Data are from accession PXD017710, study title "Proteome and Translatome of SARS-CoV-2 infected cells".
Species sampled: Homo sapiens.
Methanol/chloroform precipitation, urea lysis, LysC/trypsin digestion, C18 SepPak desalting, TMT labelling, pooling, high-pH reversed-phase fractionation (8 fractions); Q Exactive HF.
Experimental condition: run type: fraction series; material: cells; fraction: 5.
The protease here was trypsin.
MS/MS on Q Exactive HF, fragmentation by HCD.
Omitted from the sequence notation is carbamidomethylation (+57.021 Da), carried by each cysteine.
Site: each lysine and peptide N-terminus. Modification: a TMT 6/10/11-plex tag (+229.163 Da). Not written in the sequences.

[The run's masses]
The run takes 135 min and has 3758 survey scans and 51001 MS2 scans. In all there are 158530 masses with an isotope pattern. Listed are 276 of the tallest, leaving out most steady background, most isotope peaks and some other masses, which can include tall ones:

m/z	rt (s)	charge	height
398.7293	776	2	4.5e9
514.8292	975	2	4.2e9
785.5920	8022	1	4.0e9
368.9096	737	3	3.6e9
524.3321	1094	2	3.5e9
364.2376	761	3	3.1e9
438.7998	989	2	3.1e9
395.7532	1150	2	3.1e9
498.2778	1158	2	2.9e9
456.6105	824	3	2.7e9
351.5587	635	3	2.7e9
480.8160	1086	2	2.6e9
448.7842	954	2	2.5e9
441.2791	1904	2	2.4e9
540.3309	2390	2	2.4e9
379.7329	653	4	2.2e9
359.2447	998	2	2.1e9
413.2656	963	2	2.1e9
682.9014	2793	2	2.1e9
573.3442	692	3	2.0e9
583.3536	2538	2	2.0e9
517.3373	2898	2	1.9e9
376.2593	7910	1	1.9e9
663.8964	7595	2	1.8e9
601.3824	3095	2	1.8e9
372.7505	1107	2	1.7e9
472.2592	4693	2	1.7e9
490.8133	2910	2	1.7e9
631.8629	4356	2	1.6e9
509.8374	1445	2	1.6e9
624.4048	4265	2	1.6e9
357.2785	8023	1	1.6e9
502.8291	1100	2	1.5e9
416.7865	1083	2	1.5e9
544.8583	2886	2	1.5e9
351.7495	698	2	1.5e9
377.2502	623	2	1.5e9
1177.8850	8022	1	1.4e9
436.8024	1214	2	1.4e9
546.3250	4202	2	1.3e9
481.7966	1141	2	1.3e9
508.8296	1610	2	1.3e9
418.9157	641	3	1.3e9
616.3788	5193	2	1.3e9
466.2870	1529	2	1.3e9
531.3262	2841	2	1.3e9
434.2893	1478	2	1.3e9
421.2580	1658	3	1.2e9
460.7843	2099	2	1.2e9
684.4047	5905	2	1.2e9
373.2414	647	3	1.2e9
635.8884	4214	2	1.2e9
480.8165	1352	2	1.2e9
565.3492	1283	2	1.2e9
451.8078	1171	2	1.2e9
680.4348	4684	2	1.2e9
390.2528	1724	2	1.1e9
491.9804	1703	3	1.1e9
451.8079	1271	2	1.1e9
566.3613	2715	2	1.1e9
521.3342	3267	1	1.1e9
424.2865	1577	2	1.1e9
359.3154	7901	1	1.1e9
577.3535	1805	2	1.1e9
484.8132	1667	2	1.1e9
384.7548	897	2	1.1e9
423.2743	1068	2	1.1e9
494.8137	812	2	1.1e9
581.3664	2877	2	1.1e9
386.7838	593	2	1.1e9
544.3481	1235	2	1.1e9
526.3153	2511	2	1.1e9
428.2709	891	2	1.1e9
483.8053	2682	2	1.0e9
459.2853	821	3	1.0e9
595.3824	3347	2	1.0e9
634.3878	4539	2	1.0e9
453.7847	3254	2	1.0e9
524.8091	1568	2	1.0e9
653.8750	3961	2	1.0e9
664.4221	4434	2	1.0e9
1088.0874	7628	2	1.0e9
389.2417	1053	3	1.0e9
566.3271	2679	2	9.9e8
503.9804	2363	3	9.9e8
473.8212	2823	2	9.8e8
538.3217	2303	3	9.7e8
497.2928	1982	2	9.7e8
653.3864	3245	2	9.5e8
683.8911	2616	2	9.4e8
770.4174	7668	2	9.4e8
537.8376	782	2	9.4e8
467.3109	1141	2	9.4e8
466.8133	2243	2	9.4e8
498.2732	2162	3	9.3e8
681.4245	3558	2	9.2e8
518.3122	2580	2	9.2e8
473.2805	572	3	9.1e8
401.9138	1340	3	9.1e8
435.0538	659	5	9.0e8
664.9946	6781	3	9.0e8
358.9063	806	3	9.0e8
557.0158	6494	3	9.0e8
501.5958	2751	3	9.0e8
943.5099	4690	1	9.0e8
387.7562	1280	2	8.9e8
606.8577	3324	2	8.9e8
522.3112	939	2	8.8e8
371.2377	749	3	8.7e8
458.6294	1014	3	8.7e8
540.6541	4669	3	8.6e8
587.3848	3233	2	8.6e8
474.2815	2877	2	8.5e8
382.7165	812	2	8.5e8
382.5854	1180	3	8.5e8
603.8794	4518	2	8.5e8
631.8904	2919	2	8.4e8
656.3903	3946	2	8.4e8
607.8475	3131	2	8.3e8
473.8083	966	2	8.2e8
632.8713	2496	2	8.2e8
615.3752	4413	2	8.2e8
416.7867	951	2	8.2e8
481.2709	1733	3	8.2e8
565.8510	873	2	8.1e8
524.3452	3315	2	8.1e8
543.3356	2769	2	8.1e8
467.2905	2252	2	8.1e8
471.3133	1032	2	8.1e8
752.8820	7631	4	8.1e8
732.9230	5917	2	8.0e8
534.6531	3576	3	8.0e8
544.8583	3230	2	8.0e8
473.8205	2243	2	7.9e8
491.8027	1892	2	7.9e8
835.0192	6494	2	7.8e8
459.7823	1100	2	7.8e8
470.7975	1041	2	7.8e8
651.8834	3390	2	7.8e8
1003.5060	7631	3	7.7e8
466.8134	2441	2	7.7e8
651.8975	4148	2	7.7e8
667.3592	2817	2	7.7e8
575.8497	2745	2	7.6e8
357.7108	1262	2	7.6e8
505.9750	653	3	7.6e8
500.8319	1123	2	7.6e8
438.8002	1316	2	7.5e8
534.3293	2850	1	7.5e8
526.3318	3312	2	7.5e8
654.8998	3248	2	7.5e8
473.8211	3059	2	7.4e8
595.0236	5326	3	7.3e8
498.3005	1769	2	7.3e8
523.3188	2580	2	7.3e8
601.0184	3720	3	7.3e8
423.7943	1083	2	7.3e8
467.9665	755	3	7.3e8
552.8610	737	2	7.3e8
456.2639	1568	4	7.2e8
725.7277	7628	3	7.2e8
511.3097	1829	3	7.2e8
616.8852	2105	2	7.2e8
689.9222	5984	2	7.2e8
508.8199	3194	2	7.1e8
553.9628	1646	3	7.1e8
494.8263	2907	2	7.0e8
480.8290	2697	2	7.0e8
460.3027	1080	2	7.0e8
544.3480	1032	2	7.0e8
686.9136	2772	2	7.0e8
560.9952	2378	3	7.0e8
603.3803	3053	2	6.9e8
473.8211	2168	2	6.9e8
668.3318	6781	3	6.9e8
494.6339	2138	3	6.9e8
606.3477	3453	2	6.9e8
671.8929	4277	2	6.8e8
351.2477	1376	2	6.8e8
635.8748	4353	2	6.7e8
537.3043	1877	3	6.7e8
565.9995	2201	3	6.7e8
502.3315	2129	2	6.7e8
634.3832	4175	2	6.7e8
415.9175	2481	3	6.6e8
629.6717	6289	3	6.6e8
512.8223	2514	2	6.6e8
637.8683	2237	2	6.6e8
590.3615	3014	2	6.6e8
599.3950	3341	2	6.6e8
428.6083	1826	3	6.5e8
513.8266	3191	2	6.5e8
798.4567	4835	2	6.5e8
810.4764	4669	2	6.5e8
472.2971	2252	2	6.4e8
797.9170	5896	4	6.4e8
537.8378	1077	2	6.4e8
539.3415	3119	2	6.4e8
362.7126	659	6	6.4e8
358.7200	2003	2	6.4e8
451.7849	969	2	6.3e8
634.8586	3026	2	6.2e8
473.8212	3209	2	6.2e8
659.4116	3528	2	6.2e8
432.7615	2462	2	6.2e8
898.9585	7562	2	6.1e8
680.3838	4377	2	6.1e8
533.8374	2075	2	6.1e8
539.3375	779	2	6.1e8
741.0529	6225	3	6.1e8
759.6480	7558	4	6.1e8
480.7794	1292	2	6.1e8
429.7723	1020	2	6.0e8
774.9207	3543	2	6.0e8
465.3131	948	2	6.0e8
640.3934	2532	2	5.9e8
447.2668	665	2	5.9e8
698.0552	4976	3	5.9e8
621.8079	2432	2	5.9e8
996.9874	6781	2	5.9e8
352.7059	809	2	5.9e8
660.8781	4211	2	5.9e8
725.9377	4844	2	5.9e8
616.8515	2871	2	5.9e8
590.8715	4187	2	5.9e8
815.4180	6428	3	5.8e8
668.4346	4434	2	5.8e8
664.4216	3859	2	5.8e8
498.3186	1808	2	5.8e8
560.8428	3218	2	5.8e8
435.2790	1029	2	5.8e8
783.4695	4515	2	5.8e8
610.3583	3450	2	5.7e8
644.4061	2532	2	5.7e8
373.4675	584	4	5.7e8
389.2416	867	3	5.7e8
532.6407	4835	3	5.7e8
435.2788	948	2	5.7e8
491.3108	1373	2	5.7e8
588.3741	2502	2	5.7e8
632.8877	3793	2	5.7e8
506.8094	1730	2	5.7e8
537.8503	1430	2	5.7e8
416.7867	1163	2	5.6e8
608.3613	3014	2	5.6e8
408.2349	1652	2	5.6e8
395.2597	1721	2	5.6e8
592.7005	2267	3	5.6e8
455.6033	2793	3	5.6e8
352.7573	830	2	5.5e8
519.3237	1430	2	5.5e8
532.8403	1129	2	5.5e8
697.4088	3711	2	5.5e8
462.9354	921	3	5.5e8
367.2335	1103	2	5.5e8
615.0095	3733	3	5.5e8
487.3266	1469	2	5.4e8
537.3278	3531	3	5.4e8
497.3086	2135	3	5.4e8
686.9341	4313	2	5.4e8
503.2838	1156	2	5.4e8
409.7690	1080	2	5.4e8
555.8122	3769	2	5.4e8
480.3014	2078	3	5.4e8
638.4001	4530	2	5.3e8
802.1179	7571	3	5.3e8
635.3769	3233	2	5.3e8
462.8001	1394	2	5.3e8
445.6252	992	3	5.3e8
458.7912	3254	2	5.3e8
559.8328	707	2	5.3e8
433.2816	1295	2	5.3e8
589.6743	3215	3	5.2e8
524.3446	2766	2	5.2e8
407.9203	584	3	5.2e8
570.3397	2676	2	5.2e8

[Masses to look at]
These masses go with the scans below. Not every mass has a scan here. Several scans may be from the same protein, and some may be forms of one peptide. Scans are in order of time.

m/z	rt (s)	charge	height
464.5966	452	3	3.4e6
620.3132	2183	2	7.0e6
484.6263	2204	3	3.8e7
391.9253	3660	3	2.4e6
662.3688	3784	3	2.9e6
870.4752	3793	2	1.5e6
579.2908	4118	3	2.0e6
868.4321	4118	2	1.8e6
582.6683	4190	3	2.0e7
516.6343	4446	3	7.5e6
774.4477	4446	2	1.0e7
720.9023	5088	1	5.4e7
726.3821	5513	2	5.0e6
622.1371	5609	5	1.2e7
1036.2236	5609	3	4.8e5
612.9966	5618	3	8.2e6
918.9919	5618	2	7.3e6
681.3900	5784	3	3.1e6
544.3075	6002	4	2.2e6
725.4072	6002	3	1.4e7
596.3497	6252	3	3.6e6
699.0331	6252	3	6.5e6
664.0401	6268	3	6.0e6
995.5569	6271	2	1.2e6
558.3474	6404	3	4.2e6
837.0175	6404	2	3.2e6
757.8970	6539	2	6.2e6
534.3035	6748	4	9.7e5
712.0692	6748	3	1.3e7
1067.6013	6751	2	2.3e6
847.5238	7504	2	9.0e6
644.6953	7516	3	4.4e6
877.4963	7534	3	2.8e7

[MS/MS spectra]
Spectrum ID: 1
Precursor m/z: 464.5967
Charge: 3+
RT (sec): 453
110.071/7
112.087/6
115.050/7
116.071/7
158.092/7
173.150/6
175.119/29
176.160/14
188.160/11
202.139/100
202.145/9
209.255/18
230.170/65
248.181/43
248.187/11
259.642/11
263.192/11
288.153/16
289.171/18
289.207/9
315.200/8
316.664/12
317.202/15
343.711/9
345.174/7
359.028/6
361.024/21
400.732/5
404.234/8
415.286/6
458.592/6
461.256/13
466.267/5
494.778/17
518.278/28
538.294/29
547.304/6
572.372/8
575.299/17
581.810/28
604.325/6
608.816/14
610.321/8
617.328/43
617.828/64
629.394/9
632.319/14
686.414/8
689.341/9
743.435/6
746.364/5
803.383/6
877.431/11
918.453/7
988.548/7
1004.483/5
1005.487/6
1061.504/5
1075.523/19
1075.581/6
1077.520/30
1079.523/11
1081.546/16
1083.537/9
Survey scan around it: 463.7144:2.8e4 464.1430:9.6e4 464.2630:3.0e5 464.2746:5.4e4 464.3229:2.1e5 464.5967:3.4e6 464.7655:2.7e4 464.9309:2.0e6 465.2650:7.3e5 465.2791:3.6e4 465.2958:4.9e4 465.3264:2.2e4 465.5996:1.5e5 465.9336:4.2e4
Identified fragments: {"y1 +R": 175.12, "y9^2": 466.27, "y10 +G": 988.55, "y10^2": 494.78, "y11 +S": 1075.58, "y11^2": 538.29, "b1 +S": 317.20, "b2 +S": 404.23, "b3 +G": 461.26, "b4 +G": 518.28, "b5 +G": 575.30, "b6 +G": 632.32, "b7 +G": 689.34, "b8 +G": 746.36, "b9 +G": 803.38, "y1-NH3": 158.09, "y3-NH3": 572.37, "y4-NH3": 629.39, "y4-NH3^2": 315.20, "y5-NH3": 686.41, "y5-NH3^2": 343.71, "y6-NH3": 743.44, "y7-NH3^2": 400.73, "a1": 289.21, "a5": 547.30, "a6": 604.33, "precursor-H2O^3": 458.59, "imm(R-NH3)": 112.09, "cleaved tag": 230.17}
Match: SSGGGGGGGGKR, probability 0.99

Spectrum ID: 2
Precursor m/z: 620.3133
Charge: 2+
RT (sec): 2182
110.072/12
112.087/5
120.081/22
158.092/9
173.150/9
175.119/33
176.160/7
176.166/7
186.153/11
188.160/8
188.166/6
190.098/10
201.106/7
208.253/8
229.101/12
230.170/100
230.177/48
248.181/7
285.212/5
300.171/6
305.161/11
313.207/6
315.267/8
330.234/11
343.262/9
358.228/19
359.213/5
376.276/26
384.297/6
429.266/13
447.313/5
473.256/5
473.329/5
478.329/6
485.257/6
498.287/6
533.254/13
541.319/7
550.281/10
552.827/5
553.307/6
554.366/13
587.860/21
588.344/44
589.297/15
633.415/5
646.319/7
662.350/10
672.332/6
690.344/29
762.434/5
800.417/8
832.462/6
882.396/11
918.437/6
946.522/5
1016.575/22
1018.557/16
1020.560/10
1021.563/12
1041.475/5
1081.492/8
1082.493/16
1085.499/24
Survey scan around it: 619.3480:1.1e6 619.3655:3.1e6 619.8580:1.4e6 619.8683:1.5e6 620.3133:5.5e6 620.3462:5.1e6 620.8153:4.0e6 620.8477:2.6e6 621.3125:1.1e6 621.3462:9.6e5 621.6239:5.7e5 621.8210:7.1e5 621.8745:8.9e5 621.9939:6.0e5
Identified fragments: {"y1 +R": 175.12, "y4 +PMF": 550.28, "y7 +ACT": 882.40, "b1 +Q": 358.23, "b2 +A": 429.27, "b3 +C": 589.30, "b4 +T": 690.34, "b6 +PM": 918.44, "y1-NH3": 158.09, "y2-NH3": 305.16, "y4-NH3": 533.25, "b4-H2O": 672.33, "a1": 330.23, "a4": 662.35, "imm(R-NH3)": 112.09, "imm(F)": 120.08, "cleaved tag": 230.17}
Match: QACTPMFR, probability 0.99

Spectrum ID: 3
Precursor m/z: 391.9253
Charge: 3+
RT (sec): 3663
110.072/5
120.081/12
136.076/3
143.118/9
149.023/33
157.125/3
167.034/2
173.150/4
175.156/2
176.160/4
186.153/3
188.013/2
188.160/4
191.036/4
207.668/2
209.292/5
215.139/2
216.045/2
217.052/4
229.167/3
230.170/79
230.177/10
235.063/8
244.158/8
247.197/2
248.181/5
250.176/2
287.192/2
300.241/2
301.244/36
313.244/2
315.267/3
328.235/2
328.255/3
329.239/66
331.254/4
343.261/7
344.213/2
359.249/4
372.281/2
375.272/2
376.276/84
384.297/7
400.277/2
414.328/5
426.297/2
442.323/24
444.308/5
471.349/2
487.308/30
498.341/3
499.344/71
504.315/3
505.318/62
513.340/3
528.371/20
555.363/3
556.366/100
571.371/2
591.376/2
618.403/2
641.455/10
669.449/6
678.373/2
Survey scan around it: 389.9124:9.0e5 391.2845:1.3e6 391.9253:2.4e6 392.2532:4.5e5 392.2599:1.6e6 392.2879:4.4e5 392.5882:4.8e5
Identified fragments: {"y1 +K": 376.28, "y2 +E": 505.32, "y3 +L": 618.40, "b1 +V": 329.24, "b2 +I": 442.32, "b3 +G": 499.34, "b4 +G": 556.37, "b5 +L": 669.45, "y1-NH3": 359.25, "y2-H2O": 487.31, "y2-H2O^2": 244.16, "a1": 301.24, "a2": 414.33, "a3": 471.35, "a4": 528.37, "a5": 641.46, "cleaved tag": 230.17}
Match: VIGGLEK, probability 0.99

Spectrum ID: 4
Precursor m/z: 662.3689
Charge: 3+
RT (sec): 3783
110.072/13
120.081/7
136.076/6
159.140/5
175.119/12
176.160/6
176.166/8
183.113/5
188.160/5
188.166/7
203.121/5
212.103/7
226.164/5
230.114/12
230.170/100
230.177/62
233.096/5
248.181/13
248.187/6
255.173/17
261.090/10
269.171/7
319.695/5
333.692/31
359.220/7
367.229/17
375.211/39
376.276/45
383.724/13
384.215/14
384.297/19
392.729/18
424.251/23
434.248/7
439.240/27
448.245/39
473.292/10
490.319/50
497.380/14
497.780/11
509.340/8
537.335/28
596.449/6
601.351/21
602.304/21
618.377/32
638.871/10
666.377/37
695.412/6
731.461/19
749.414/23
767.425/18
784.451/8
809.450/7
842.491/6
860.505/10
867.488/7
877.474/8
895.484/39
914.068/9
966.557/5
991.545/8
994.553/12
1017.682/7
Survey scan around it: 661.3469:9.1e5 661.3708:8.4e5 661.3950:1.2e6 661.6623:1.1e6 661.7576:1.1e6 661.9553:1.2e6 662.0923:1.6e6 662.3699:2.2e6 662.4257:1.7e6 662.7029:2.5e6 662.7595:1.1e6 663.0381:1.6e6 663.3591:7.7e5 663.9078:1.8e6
Identified fragments: {"y1 +K": 376.28, "y2 +N": 490.32, "y3 +Q": 618.38, "y4 +L": 731.46, "y5 +E": 860.51, "y6 +M": 991.55, "b1 +H": 367.23, "b2 +G": 424.25, "b3 +L": 537.34, "b3^2": 269.17, "b4 +E": 666.38, "b4^2": 333.69, "b5 +T": 767.43, "b5^2": 384.22, "b6 +Q": 895.48, "b6^2": 448.25, "b7 +V": 994.55, "b7^2": 497.78, "y2-NH3": 473.29, "y3-NH3": 601.35, "y5-H2O": 842.49, "b5-H2O": 749.41, "b5-H2O^2": 375.21, "b6-H2O": 877.47, "b6-H2O^2": 439.24, "a3": 509.34, "a6": 867.49, "a7": 966.56, "int TQ-H2O": 212.10, "int TQ": 230.11, "int ME-CO": 233.10, "int ME": 261.09, "imm(H)": 110.07, "cleaved tag": 230.17}
Match: HGLETQVMELQNK, probability 0.99

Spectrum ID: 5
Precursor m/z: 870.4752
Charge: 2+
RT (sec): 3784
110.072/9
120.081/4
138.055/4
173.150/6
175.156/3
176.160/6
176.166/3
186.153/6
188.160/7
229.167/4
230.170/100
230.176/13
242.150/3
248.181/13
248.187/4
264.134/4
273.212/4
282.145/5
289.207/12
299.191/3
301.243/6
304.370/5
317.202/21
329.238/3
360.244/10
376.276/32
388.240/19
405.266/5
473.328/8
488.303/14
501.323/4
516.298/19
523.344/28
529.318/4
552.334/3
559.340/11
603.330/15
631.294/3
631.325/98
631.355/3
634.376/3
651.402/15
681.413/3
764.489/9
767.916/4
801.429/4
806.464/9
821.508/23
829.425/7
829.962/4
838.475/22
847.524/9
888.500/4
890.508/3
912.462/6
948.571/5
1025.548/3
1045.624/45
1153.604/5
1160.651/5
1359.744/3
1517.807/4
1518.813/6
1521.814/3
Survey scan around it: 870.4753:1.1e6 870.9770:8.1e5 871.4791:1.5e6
Identified fragments: {"y1 +K": 376.28, "y2 +F": 523.34, "y3 +Q": 651.40, "y4 +L": 764.49, "b1 +S": 317.20, "b2 +A": 388.24, "b3 +Q": 516.30, "b4 +D": 631.33, "b6 +PT": 829.43, "y3-NH3": 634.38, "y5-CH4SO": 847.52, "y6-CH4SO": 948.57, "y7-CH4SO": 1045.62, "y8-CH4SO": 1160.65, "y10-CH4SO": 1359.74, "b7-CH4SO": 912.46, "b8-CH4SO": 1025.55, "b9-CH4SO": 1153.60, "a1": 289.21, "a2": 360.24, "a3": 488.30, "a4": 603.33, "a6": 801.43, "precursor-CH4SO^2": 838.48, "imm(F)": 120.08, "cleaved tag": 230.17}
Match: SAQDPTM[+15.9949]LQFK, probability 0.99

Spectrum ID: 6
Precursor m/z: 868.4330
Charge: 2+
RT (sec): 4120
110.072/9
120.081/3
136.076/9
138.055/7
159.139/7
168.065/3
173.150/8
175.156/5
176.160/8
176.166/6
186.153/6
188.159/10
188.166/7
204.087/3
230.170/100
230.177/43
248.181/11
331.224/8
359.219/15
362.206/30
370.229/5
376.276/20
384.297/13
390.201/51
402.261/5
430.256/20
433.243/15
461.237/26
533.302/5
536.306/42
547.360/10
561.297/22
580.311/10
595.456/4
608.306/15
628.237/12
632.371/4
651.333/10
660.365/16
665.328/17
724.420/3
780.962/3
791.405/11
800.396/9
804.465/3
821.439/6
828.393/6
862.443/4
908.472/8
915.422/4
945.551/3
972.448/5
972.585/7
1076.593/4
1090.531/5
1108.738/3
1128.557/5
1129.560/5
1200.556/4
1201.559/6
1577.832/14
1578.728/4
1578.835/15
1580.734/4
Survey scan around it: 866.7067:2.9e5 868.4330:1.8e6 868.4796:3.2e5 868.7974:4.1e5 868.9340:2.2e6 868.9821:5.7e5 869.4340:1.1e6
Identified fragments: {"y1 +K": 376.28, "y2 +C": 536.31, "y3 +D": 651.33, "y5 +GL": 821.44, "y6 +S": 908.47, "y8 +GY": 1128.56, "b1 +C": 390.20, "b2 +A": 461.24, "b3 +F": 608.31, "b4 +G": 665.33, "b5 +Y": 828.39, "b6 +S": 915.42, "b7 +G": 972.45, "b9 +LD": 1200.56, "a1": 362.21, "a2": 433.24, "a3": 580.31, "a5": 800.40, "imm(F)": 120.08, "imm(Y)": 136.08, "cleaved tag": 230.17, "y8 iso1": 1129.56, "b9 iso1": 1201.56}
Match: CAFGYSGLDCK, probability 0.99

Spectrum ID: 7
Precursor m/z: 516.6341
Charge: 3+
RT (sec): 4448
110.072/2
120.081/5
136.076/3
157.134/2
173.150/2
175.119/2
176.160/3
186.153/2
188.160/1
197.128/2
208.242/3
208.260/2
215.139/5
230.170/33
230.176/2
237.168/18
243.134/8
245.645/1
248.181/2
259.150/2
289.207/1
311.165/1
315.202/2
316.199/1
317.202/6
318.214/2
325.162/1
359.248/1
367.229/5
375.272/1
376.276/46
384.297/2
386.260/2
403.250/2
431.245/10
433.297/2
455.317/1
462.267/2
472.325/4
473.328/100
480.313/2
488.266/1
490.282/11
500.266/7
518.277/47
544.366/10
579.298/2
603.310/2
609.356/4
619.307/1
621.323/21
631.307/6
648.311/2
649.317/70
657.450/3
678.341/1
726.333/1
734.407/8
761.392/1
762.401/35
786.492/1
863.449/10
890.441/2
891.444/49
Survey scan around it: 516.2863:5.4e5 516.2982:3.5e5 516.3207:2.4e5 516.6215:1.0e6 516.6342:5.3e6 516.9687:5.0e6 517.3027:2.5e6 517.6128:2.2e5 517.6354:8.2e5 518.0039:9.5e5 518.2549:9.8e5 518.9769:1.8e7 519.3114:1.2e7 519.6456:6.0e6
Identified fragments: {"y1 +K": 376.28, "y2 +P": 473.33, "y2^2": 237.17, "y3 +A": 544.37, "y4 +L": 657.45, "y5 +E": 786.49, "b1 +S": 317.20, "b2 +N": 431.25, "b3 +S": 518.28, "b4 +M": 649.32, "b5 +L": 762.40, "b6 +E": 891.44, "y1-NH3": 359.25, "y2-H2O": 455.32, "b3-H2O": 500.27, "b4-H2O": 631.31, "a1": 289.21, "a2": 403.25, "a3": 490.28, "a4": 621.32, "a5": 734.41, "a6": 863.45, "int LE-CO": 215.14, "int LE": 243.13, "cleaved tag": 230.17}
Match: SNSMLELAPK, probability 0.99

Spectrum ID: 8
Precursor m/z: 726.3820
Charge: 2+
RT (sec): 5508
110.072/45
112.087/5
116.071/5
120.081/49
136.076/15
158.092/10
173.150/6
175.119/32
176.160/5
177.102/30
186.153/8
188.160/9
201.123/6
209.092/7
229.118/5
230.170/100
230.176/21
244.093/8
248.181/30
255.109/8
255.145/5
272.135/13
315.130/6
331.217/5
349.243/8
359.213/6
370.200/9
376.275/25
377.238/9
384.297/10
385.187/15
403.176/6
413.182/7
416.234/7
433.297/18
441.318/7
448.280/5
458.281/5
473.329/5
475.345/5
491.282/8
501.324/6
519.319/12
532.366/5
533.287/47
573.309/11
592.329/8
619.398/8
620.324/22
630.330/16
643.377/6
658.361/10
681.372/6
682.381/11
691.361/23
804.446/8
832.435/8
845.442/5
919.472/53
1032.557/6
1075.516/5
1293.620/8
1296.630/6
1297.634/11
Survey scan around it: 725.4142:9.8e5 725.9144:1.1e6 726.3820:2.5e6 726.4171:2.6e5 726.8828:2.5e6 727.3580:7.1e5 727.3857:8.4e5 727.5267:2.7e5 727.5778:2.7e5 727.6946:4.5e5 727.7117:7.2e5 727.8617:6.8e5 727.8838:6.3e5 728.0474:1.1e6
Identified fragments: {"y1 +R": 175.12, "y4 +IMN": 533.29, "y7 +ALD": 832.44, "y9 +NE": 1075.52, "b1 +F": 377.24, "b2 +N": 491.28, "b3 +E": 620.32, "b4 +A": 691.36, "b5 +L": 804.45, "b6 +D": 919.47, "b7 +I": 1032.56, "y1-NH3": 158.09, "y2-NH3": 272.14, "y3-NH3": 403.18, "a1": 349.24, "a3": 592.33, "int NEA": 315.13, "imm(R-NH3)": 112.09, "imm(F)": 120.08, "cleaved tag": 230.17}
Match: FNEALDIMNR, probability 0.99

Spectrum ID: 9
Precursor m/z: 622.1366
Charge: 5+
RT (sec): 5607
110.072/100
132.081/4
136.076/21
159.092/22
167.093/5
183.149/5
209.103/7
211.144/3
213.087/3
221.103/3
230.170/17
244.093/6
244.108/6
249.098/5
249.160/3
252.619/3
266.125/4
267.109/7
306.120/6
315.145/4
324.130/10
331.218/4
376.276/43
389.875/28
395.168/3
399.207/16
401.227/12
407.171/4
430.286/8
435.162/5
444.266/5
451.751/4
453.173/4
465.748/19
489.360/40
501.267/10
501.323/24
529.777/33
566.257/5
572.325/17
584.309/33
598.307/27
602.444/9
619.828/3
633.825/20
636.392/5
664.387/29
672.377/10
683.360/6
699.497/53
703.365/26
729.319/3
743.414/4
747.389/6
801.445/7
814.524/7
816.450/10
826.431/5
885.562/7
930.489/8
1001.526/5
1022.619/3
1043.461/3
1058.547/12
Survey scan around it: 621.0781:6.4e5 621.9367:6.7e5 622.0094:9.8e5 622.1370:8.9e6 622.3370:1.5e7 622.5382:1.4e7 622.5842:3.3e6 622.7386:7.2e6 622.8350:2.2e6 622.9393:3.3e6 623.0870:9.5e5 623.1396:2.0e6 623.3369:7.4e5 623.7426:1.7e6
Identified fragments: {"y1 +K": 376.28, "y2 +L": 489.36, "y3 +L": 602.44, "y4 +P": 699.50, "y5 +D": 814.52, "y6 +A": 885.56, "y7 +H": 1022.62, "b1 +T": 331.22, "b2 +V": 430.29, "b3 +A": 501.32, "b4 +Y": 664.39, "b5 +H": 801.45, "b5^2": 401.23, "b6 +E": 930.49, "b6^2": 465.75, "b7 +A": 1001.53, "b7^2": 501.27, "b8 +G": 1058.55, "b8^2": 529.78, "b9^2 +H": 598.31, "b9^3": 399.21, "b10^2 +A": 633.83, "b11^2 +V": 683.36, "b13^2 +AG": 747.39, "a4": 636.39, "int PL-CO": 183.15, "int HA": 209.10, "int PL": 211.14, "int DP": 213.09, "int GW": 244.11, "int HE-H2O": 249.10, "int AGH": 266.13, "int HE": 267.11, "int AGW": 315.15, "int HAD": 324.13, "int HEAG": 395.17, "int GWY": 407.17, "int EHAD": 453.17, "imm(H)": 110.07, "imm(Y)": 136.08, "imm(W)": 159.09, "cleaved tag": 230.17}
Match: TVAYHEAGHAVAGWYLEHADPLLK, probability 0.99

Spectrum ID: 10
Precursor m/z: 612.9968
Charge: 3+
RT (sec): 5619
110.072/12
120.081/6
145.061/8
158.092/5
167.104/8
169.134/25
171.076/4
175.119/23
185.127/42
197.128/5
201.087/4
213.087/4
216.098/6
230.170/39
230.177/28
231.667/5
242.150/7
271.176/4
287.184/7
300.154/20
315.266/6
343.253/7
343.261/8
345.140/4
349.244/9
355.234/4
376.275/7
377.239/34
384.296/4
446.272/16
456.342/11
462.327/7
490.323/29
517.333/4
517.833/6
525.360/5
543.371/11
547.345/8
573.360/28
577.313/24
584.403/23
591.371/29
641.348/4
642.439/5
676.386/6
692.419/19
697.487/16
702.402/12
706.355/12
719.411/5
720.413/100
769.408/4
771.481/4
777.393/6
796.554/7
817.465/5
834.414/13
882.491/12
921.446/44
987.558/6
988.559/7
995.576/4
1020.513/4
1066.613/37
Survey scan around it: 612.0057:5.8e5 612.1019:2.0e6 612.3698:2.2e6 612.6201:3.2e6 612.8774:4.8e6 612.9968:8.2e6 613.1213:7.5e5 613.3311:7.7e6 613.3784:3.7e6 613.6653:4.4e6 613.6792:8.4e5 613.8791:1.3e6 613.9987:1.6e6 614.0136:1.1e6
Identified fragments: {"y1 +R": 175.12, "y4 +GTL": 446.27, "y5 +M": 577.31, "y6 +E": 706.36, "y7 +A": 777.39, "y8 +G": 834.41, "y9 +S": 921.45, "y10 +V": 1020.51, "b1 +F": 377.24, "b2 +I": 490.32, "b3 +T": 591.37, "b4 +E": 720.41, "b5 +P": 817.47, "y1-NH3": 158.09, "y2-NH3": 271.18, "b3-H2O": 573.36, "b4-H2O": 702.40, "a1": 349.24, "a2": 462.33, "a4": 692.42, "int SG": 145.06, "int PV-CO": 169.13, "int PV": 197.13, "int AE": 201.09, "int SGA": 216.10, "int SGAE": 345.14, "imm(F)": 120.08, "cleaved tag": 230.17}
Match: FITEPVSGAEMGTLR, probability 0.99

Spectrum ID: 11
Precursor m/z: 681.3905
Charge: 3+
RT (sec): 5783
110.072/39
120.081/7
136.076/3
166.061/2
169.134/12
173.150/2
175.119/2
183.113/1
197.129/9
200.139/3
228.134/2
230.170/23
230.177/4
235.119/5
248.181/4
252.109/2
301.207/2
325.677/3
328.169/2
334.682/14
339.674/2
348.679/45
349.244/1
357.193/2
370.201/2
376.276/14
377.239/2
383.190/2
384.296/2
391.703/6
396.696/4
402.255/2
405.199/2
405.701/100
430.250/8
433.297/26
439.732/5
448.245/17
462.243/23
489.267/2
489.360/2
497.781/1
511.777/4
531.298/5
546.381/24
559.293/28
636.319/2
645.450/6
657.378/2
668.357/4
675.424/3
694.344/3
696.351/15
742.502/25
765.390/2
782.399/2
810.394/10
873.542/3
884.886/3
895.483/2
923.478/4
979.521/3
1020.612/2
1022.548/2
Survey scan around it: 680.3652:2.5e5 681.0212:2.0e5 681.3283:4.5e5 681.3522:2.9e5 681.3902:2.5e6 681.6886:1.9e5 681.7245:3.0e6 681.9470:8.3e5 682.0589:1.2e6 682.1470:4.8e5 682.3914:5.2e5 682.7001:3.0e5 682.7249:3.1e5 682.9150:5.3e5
Identified fragments: {"y1 +K": 376.28, "y2 +G": 433.30, "y3 +I": 546.38, "y4 +V": 645.45, "y5 +P": 742.50, "y6 +M": 873.54, "y7 +F": 1020.61, "b1 +A": 301.21, "b2 +E": 430.25, "b3 +E": 559.29, "b4 +H": 696.35, "b4^2": 348.68, "b5 +N": 810.39, "b5^2": 405.70, "b6 +I": 923.48, "b6^2": 462.24, "b7 +V": 1022.55, "b7^2": 511.78, "b4-H2O^2": 339.67, "b5-H2O^2": 396.70, "a2": 402.26, "a3": 531.30, "a4": 668.36, "a5": 782.40, "a6": 895.48, "int PV-CO": 169.13, "int PV": 197.13, "int NI-CO": 200.14, "int NI": 228.13, "int HN": 252.11, "int MPV": 328.17, "imm(H)": 110.07, "imm(F)": 120.08, "cleaved tag": 230.17}
Match: AEEHNIVFMPVIGK, probability 0.99

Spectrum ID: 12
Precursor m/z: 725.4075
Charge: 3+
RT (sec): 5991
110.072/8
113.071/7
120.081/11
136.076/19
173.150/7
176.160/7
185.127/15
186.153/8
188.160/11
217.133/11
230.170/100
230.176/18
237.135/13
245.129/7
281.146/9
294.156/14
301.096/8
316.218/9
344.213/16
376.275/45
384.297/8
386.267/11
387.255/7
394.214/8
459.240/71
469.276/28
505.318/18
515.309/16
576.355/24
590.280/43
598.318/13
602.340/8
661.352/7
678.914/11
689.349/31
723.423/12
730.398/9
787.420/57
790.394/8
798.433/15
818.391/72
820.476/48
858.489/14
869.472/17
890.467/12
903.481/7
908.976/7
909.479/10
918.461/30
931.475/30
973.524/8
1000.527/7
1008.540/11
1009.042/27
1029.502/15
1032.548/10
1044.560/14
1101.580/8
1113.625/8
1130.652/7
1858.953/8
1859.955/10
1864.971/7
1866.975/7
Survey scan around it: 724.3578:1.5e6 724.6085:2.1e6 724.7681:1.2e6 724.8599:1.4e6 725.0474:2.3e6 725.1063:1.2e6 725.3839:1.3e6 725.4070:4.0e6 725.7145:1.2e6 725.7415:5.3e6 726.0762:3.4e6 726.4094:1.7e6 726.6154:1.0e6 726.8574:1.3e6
Identified fragments: {"y1 +K": 376.28, "y2 +E": 505.32, "y3 +A": 576.36, "y4 +F": 723.42, "y5 +P": 820.48, "y8 +GPR": 1130.65, "y10^2 +LL": 678.91, "y13^2 +MVE": 858.49, "b1 +N": 344.21, "b2 +D": 459.24, "b3 +M": 590.28, "b4 +V": 689.35, "b5 +E": 818.39, "b6 +L": 931.48, "b7 +L": 1044.56, "b8 +G": 1101.58, "y8-NH3": 1113.63, "a1": 316.22, "a4": 661.35, "a5": 790.39, "a6": 903.48, "int PF-CO": 217.13, "int PF": 245.13, "imm(F)": 120.08, "cleaved tag": 230.17}
Match: NDMVELLGPRPFAEK, probability 0.99

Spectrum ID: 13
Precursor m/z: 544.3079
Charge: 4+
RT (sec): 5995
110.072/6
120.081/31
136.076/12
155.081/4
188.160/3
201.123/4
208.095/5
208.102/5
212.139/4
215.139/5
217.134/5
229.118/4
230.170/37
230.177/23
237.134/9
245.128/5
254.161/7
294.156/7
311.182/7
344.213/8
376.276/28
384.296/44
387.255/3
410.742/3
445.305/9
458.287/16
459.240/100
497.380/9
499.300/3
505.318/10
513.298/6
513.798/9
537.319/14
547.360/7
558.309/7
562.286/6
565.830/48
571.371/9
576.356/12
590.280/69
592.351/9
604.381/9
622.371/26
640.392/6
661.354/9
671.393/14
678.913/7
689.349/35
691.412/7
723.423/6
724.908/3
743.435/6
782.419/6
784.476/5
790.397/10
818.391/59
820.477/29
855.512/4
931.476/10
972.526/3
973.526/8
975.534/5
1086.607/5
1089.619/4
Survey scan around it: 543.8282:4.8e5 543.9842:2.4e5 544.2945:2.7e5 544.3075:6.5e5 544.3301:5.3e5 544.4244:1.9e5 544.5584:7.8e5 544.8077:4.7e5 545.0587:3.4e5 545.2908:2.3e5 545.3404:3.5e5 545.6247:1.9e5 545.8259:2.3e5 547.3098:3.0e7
The same neutral mass as scan 12, in a different charge state and at about the same time. Recurring here: that scan's b5, b6, y1, y2, y3, y4, y5 and y10^2.
Identified fragments: {"y1 +K": 376.28, "y2 +E": 505.32, "y3 +A": 576.36, "y4 +F": 723.42, "y5 +P": 820.48, "y5^2": 410.74, "y7^2 +PR": 537.32, "y8^2 +G": 565.83, "y9^2 +L": 622.37, "y10^2 +L": 678.91, "y11^2 +E": 743.44, "b1 +N": 344.21, "b2 +D": 459.24, "b3 +M": 590.28, "b4 +V": 689.35, "b5 +E": 818.39, "b6 +L": 931.48, "a3": 562.29, "a4": 661.35, "a5": 790.40, "int GP": 155.08, "int VE-CO": 201.12, "int PF-CO": 217.13, "int VE": 229.12, "int PF": 245.13, "int PR": 254.16, "int GPR": 311.18, "imm(F)": 120.08, "cleaved tag": 230.17}
Match: NDMVELLGPRPFAEK, probability 0.99

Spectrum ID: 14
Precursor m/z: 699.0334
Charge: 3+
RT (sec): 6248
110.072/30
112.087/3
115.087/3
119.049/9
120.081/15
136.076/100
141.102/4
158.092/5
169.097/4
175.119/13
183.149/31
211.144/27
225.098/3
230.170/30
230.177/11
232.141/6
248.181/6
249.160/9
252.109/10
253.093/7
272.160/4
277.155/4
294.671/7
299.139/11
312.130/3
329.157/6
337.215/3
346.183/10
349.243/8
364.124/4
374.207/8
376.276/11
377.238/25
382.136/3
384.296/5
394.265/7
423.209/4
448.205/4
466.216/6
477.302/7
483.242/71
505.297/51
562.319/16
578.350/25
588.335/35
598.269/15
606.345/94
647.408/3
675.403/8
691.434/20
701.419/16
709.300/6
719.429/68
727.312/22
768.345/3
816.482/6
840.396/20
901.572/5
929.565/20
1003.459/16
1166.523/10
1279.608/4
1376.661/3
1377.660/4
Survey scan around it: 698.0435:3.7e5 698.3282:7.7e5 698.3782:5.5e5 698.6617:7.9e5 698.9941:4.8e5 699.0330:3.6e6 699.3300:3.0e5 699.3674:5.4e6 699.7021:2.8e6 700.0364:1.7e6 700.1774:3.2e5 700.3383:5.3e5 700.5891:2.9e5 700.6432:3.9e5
Identified fragments: {"y1 +R": 175.12, "y2 +G": 232.14, "y3 +N": 346.18, "y4 +H": 483.24, "y5 +D": 598.27, "y6 +E": 727.31, "y7 +I": 840.40, "y8 +Y": 1003.46, "y9 +Y": 1166.52, "y10 +L": 1279.61, "y11 +P": 1376.66, "b1 +F": 377.24, "b2 +Q": 505.30, "b3 +T": 606.35, "b4 +I": 719.43, "b5 +P": 816.48, "b6 +L": 929.57, "y1-NH3": 158.09, "y3-NH3": 329.16, "y4-NH3": 466.22, "y6-H2O": 709.30, "b3-H2O": 588.34, "b4-H2O": 701.42, "a1": 349.24, "a2": 477.30, "a3": 578.35, "a4": 691.43, "a6": 901.57, "int IP-CO": 183.15, "int IP": 211.14, "int DH-CO": 225.10, "int LY-CO": 249.16, "int HN": 252.11, "int DH": 253.09, "int LY": 277.16, "int EDH-H2O": 364.12, "int PLY": 374.21, "int EDH": 382.14, "imm(H)": 110.07, "imm(R-NH3)": 112.09, "imm(F)": 120.08, "imm(Y)": 136.08, "cleaved tag": 230.17, "y11 iso1": 1377.66}
Match: FQTIPLYYIEDHNGR, probability 0.99

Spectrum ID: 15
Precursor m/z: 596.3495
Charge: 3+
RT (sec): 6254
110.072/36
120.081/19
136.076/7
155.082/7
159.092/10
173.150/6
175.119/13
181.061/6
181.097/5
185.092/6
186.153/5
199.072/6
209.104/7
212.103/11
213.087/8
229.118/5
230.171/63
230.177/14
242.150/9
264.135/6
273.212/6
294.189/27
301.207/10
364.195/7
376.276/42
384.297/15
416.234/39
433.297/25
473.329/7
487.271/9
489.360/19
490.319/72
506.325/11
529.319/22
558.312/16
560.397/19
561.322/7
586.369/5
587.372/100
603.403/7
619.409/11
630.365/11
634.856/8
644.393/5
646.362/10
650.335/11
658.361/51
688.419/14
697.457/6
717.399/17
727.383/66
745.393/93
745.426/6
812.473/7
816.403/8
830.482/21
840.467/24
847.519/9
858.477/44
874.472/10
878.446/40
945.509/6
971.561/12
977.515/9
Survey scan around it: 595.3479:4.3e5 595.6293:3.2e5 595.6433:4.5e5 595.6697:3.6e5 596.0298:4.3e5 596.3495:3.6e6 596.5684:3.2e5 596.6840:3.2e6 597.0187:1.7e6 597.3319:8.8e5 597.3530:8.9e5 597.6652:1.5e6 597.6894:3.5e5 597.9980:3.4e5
Identified fragments: {"y1 +K": 376.28, "y2 +G": 433.30, "y3 +G": 490.32, "y4 +P": 587.37, "y4^2": 294.19, "y5 +T": 688.42, "b1 +A": 301.21, "b2 +D": 416.23, "b3 +L": 529.32, "b4 +E": 658.36, "b5 +S": 745.39, "b6 +L": 858.48, "b7 +L": 971.56, "b5-H2O": 727.38, "b6-H2O": 840.47, "a1": 273.21, "a4": 630.37, "a5": 717.40, "a6": 830.48, "int PG": 155.08, "int PGG": 212.10, "int DL": 229.12, "int LQ": 242.15, "cleaved tag": 230.17}
Match: ADLESLLQTPGGK, probability 0.99

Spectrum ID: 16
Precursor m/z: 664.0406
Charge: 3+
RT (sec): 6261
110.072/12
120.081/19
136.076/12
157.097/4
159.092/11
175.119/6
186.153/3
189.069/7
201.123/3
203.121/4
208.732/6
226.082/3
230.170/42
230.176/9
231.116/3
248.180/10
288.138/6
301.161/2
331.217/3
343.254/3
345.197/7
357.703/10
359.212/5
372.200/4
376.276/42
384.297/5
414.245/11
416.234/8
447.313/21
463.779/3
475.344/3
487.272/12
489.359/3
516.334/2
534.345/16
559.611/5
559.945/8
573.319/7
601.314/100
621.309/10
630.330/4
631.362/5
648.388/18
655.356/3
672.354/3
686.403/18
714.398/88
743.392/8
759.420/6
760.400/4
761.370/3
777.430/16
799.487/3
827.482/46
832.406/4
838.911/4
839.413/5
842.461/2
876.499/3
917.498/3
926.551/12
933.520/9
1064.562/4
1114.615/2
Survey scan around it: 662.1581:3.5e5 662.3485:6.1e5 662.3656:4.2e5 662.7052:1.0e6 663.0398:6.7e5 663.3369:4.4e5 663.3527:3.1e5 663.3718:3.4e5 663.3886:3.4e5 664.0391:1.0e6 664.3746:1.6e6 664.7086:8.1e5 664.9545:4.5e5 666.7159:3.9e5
Identified fragments: {"y1 +K": 376.28, "y2 +A": 447.31, "y3 +S": 534.35, "y4 +N": 648.39, "y5 +E": 777.43, "y6 +V": 876.50, "y7 +G": 933.52, "y8 +M": 1064.56, "b1 +D": 345.20, "b2 +A": 416.23, "b3 +A": 487.27, "b4 +N": 601.31, "b5 +I": 714.40, "b6 +L": 827.48, "b7 +V": 926.55, "b9 +MG": 1114.62, "y3-H2O": 516.33, "y4-NH3": 631.36, "y5-H2O": 759.42, "y5-NH3": 760.40, "y9-H2O^2": 573.32, "y11-H2O^2": 686.40, "a6": 799.49, "int GV": 157.10, "int MG": 189.07, "int VM-CO": 203.12, "int VM": 231.12, "int VMG": 288.14, "cleaved tag": 230.17}
Match: DAANILVMGVENSAK, probability 0.99

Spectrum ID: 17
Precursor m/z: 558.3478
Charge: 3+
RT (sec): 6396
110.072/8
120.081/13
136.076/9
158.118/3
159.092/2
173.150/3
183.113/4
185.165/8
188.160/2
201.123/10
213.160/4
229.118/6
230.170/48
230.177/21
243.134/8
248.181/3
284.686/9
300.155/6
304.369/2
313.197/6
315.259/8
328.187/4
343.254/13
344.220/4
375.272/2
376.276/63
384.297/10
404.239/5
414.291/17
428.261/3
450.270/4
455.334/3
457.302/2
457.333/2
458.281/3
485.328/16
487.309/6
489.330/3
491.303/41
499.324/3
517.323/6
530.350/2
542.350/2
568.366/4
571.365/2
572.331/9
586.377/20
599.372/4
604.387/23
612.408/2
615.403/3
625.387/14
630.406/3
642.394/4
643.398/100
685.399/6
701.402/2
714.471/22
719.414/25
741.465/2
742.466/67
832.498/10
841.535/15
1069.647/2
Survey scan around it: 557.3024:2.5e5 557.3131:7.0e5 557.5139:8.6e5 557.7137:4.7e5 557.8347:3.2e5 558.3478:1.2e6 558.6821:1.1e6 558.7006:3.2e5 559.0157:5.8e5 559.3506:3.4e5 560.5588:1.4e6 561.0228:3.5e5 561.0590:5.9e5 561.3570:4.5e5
Identified fragments: {"y1 +K": 376.28, "y2 +D": 491.30, "y3 +L": 604.39, "y4 +D": 719.41, "y5 +L": 832.50, "b1 +I": 343.25, "b2 +A": 414.29, "b3 +A": 485.33, "b4 +T": 586.38, "b5 +G": 643.40, "b6 +V": 742.47, "b7 +V": 841.54, "b9 +LD": 1069.65, "y4-H2O": 701.40, "b4-H2O": 568.37, "b5-H2O": 625.39, "a1": 315.26, "a3": 457.33, "a5": 615.40, "a6": 714.47, "int VL-CO": 185.17, "int LD-CO": 201.12, "int VL": 213.16, "int LD": 229.12, "int VLD": 328.19, "cleaved tag": 230.17}
Match: IAATGVVLDLDK, probability 0.99

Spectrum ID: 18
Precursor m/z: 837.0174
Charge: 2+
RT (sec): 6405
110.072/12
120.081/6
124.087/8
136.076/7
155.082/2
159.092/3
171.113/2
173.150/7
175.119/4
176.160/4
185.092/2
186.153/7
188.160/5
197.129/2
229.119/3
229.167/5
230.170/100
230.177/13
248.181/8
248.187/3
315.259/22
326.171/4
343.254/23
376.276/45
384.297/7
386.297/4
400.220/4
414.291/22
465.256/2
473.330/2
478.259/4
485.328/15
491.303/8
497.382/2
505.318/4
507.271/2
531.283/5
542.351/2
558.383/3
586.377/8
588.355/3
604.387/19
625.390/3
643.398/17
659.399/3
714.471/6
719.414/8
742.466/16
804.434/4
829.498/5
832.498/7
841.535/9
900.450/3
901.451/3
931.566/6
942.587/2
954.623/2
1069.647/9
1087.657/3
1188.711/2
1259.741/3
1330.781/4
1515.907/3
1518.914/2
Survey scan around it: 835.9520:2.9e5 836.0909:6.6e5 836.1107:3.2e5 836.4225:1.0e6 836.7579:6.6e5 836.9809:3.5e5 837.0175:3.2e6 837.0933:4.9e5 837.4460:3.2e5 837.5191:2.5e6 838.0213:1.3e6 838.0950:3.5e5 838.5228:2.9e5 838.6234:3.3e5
Same neutral mass as scan 17, in a different charge state and at about the same time. Shared peaks include scan 17's b6, b7, b9, y1, y2, y3, y4 and y5.
Identified fragments: {"y1 +K": 376.28, "y2 +D": 491.30, "y3 +L": 604.39, "y4 +D": 719.41, "y5 +L": 832.50, "y6 +V": 931.57, "y8 +GV": 1087.66, "y9 +T": 1188.71, "y10 +A": 1259.74, "y11 +A": 1330.78, "b1 +I": 343.25, "b2 +A": 414.29, "b3 +A": 485.33, "b4 +T": 586.38, "b5 +G": 643.40, "b6 +V": 742.47, "b7 +V": 841.54, "b8 +L": 954.62, "b9 +D": 1069.65, "b5-H2O": 625.39, "a1": 315.26, "a2": 386.30, "a4": 558.38, "a6": 714.47, "int LD": 229.12, "cleaved tag": 230.17}
Match: IAATGVVLDLDK, probability 0.99

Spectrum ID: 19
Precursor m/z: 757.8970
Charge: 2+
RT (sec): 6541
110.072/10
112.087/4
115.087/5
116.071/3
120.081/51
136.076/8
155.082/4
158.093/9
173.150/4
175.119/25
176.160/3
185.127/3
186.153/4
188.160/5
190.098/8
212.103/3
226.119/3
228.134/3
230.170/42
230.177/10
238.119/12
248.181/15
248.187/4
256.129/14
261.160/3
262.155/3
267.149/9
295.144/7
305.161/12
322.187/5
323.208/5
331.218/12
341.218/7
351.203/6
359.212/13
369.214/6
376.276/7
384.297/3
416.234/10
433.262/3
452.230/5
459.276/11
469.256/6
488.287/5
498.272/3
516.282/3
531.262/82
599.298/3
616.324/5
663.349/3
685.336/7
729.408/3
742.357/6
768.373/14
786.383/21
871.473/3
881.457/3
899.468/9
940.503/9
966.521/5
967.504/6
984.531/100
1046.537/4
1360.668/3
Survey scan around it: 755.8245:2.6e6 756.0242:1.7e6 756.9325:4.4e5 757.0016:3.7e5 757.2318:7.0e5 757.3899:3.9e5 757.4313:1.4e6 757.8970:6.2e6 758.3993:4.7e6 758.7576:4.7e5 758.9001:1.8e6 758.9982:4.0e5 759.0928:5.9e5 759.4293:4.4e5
Identified fragments: {"y1 +R": 175.12, "y2 +F": 322.19, "y3 +F": 469.26, "y4 +F": 616.32, "y5 +I": 729.41, "y8 +PGT": 984.53, "b1 +E": 359.21, "b2 +G": 416.23, "b3 +D": 531.26, "b5 +PG": 685.34, "b6 +T": 786.38, "b7 +I": 899.47, "b8 +F": 1046.54, "y1-NH3": 158.09, "y2-NH3": 305.16, "y3-NH3": 452.23, "y4-NH3": 599.30, "y8-H2O": 966.52, "y8-NH3": 967.50, "b6-H2O": 768.37, "b7-H2O": 881.46, "a1": 331.22, "a7": 871.47, "int PG": 155.08, "int PGT-H2O": 238.12, "int PGT": 256.13, "int IF": 261.16, "int FF-CO": 267.15, "int FF": 295.14, "int PGTI": 369.21, "int PGTIF": 516.28, "int PGTIFF": 663.35, "imm(R-NH3)": 112.09, "imm(F)": 120.08, "cleaved tag": 230.17}
Match: EGDPGTIFFFR, probability 0.99

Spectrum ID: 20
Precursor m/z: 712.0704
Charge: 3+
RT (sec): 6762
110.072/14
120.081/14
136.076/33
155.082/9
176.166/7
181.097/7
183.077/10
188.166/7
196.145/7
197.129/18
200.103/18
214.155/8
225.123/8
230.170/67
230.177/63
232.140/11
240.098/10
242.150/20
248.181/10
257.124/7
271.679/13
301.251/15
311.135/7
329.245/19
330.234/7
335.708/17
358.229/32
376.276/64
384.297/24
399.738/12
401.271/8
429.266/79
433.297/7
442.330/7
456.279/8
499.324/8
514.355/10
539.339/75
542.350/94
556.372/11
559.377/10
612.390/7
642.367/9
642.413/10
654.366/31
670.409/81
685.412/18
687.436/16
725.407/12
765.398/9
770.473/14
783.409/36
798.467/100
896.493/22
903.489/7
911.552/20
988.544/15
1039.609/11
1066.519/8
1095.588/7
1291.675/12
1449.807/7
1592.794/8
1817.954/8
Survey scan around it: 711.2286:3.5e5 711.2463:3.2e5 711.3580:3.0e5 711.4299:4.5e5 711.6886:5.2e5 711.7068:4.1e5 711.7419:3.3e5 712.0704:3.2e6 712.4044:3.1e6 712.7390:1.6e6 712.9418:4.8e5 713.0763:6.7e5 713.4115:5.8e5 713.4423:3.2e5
Identified fragments: {"y1 +K": 376.28, "y2 +Y": 539.34, "y3 +D": 654.37, "y4 +E": 783.41, "y5 +L": 896.49, "y7 +AQ": 1095.59, "b1 +Q": 358.23, "b2 +A": 429.27, "b3 +L": 542.35, "b4 +Q": 670.41, "b5 +Q": 798.47, "b6 +L": 911.55, "b7 +Q": 1039.61, "y4-H2O": 765.40, "a1": 330.23, "a2": 401.27, "a3": 514.36, "a4": 642.41, "a5": 770.47, "int QA": 200.10, "int LQ-CO": 214.16, "int LQ": 242.15, "int QQ": 257.12, "imm(Y)": 136.08, "cleaved tag": 230.17}
Match: QALQQLQAQLEDYK, probability 0.99

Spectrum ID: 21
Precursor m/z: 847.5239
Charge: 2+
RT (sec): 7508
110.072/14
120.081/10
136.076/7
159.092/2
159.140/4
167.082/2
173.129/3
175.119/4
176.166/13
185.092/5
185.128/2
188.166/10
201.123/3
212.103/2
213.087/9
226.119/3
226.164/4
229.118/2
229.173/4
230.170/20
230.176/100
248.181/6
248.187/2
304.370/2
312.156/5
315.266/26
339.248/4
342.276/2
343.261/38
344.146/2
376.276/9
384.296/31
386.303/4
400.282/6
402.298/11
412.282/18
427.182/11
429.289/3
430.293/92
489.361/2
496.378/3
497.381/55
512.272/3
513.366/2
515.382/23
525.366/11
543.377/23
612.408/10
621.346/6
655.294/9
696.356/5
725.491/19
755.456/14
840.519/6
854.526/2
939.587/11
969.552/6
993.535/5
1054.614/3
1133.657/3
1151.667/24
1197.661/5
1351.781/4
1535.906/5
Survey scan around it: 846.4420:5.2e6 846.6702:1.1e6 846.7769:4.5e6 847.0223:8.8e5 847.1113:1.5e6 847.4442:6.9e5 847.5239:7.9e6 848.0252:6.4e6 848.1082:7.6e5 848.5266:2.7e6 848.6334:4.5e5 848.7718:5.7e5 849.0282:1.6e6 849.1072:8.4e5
Identified fragments: none made
Match: no peptide assigned

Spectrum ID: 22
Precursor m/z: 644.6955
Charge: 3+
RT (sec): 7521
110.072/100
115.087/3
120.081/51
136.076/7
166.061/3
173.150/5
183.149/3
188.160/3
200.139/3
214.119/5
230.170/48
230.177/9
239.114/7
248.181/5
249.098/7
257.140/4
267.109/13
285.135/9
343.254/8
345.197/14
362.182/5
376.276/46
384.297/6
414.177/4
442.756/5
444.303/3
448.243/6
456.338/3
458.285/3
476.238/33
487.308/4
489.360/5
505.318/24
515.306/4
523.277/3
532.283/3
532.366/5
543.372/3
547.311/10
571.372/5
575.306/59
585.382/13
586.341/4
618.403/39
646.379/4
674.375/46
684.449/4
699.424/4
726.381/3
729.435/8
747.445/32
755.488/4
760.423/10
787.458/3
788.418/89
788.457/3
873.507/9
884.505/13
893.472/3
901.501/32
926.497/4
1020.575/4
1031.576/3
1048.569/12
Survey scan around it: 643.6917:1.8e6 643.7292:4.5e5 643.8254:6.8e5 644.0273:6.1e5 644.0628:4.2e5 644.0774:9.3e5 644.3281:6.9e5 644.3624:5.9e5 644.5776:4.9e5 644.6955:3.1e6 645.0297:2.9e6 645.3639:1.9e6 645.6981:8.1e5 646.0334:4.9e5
Identified fragments: {"y1 +K": 376.28, "y2 +E": 505.32, "y3 +L": 618.40, "y4 +E": 747.45, "y5 +H": 884.51, "y5^2": 442.76, "y6 +F": 1031.58, "b1 +D": 345.20, "b2 +M": 476.24, "b3 +V": 575.31, "b4 +V": 674.38, "b5 +N": 788.42, "b6 +L": 901.50, "b7 +F": 1048.57, "y2-H2O": 487.31, "y4-H2O": 729.44, "a2": 448.24, "a3": 547.31, "a4": 646.38, "a5": 760.42, "a6": 873.51, "a7": 1020.58, "int VN": 214.12, "int HE-CO": 239.11, "int HE-H2O": 249.10, "int FH-CO": 257.14, "int HE": 267.11, "int FH": 285.14, "int FHE": 414.18, "imm(H)": 110.07, "imm(F)": 120.08, "cleaved tag": 230.17}
Match: DMVVNLFHELEK, probability 0.99

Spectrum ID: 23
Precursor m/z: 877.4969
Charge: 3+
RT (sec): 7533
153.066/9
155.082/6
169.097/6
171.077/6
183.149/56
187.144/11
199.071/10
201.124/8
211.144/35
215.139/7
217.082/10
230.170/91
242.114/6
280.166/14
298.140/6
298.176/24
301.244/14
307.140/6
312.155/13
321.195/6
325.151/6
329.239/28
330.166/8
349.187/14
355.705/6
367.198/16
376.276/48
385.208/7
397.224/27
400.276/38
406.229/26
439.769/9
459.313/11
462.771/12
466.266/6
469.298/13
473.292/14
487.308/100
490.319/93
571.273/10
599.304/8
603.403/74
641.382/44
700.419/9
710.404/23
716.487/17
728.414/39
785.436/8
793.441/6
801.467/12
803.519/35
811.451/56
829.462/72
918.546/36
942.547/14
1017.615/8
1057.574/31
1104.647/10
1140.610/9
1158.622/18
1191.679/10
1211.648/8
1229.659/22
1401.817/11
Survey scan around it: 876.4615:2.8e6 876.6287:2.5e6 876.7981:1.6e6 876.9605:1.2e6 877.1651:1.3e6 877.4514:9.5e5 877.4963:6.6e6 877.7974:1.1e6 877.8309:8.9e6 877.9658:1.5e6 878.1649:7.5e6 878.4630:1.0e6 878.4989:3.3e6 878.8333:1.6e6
Identified fragments: {"y1 +K": 376.28, "y2 +N": 490.32, "y3 +I": 603.40, "y4 +L": 716.49, "y5 +S": 803.52, "y6 +D": 918.55, "y7 +V": 1017.62, "y8 +S": 1104.65, "y9 +S": 1191.68, "y11 +PL": 1401.82, "b1 +V": 329.24, "b2 +A": 400.28, "b3 +S": 487.31, "b5 +PG": 641.38, "b6 +S": 728.41, "b7 +T": 829.46, "b8 +I": 942.55, "b9 +D": 1057.57, "b10 +T": 1158.62, "b11 +A": 1229.66, "y2-NH3": 473.29, "b3-H2O": 469.30, "b6-H2O": 710.40, "b7-H2O": 811.45, "b10-H2O": 1140.61, "b11-H2O": 1211.65, "a1": 301.24, "a3": 459.31, "a6": 700.42, "a7": 801.47, "int PG": 155.08, "int AP": 169.10, "int PL-CO": 183.15, "int TI-CO": 187.14, "int DT-H2O": 199.07, "int LS": 201.12, "int PL": 211.14, "int TI": 215.14, "int DT": 217.08, "int SPG": 242.11, "int PLS-H2O": 280.17, "int PLS": 298.18, "int TID-H2O": 312.16, "int TID": 330.17, "int PLSS": 385.21, "int PGSTID": 571.27, "int PLSSVD": 599.30, "cleaved tag": 230.17}
Match: VASPGSTIDTAPLSSVDSLINK, probability 0.99

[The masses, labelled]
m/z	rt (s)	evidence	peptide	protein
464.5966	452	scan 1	SSGGGGGGGGKR	AFG3L2
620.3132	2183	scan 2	QACTPMFR	SHMT2
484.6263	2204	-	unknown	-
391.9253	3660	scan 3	VIGGLEK	AFG3L2
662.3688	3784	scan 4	HGLETQVMELQNK	CGN
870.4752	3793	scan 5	SAQDPTM[+15.9949]LQFK	CGN
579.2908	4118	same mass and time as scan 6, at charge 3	CAFGYSGLDCK	MUC13
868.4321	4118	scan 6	CAFGYSGLDCK	MUC13
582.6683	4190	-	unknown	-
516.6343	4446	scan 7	SNSMLELAPK	CGN
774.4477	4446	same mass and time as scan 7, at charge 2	SNSMLELAPK	CGN
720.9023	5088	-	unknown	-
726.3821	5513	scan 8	FNEALDIMNR	TFIP11
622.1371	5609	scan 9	TVAYHEAGHAVAGWYLEHADPLLK	AFG3L2
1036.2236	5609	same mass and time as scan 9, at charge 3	TVAYHEAGHAVAGWYLEHADPLLK	AFG3L2
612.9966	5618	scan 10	FITEPVSGAEMGTLR	CGN
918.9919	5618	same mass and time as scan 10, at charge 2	FITEPVSGAEMGTLR	CGN
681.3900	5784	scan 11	AEEHNIVFMPVIGK	TFIP11
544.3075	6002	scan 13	NDMVELLGPRPFAEK	AFG3L2
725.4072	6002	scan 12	NDMVELLGPRPFAEK	AFG3L2
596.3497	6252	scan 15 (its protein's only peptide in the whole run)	ADLESLLQTPGGK	NCAPG2 (rests on one peptide)
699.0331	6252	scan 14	FQTIPLYYIEDHNGR	BMS1
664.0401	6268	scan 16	DAANILVMGVENSAK	RMND1
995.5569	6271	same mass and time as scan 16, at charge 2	DAANILVMGVENSAK	RMND1
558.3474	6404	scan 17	IAATGVVLDLDK	BMS1
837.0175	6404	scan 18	IAATGVVLDLDK	BMS1
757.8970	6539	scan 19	EGDPGTIFFFR	RMND1
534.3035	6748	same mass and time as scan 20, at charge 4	QALQQLQAQLEDYK	CGN
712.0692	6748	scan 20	QALQQLQAQLEDYK	CGN
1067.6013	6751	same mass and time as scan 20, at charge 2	QALQQLQAQLEDYK	CGN
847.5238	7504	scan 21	unknown	-
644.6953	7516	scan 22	DMVVNLFHELEK	TFIP11
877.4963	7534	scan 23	VASPGSTIDTAPLSSVDSLINK	CGN

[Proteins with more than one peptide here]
- Scans 1, 3, 9, 12 and 13: 4 peptides of Mitochondrial inner membrane m-AAA protease component AFG3L2 (AFG3L2, Q9Y4W6). These scans cover residues 107-118, 552-558, 570-593 and 739-753 of its 797 residues.
- Scans 4, 5, 7, 10, 20 and 23: 6 peptides of Cingulin (CGN, Q9P2M7). These scans cover residues 22-36, 153-184, 283-293, 439-451 and 867-880 of its 1203 residues.
- Scans 8, 11 and 22: 3 peptides of Tuftelin-interacting protein 11 (TFIP11, Q9UBB9). These scans cover residues 347-358, 704-713 and 781-794 of its 837 residues.
- Scans 14, 17 and 18: 2 peptides of Ribosome biogenesis protein BMS1 homolog (BMS1, Q14692). These scans cover residues 951-965 and 1008-1019 of its 1282 residues.
- Scans 16 and 19: 2 peptides of Required for meiotic nuclear division protein 1 homolog (RMND1, Q9NWS8). These scans cover residues 205-230 of its 449 residues.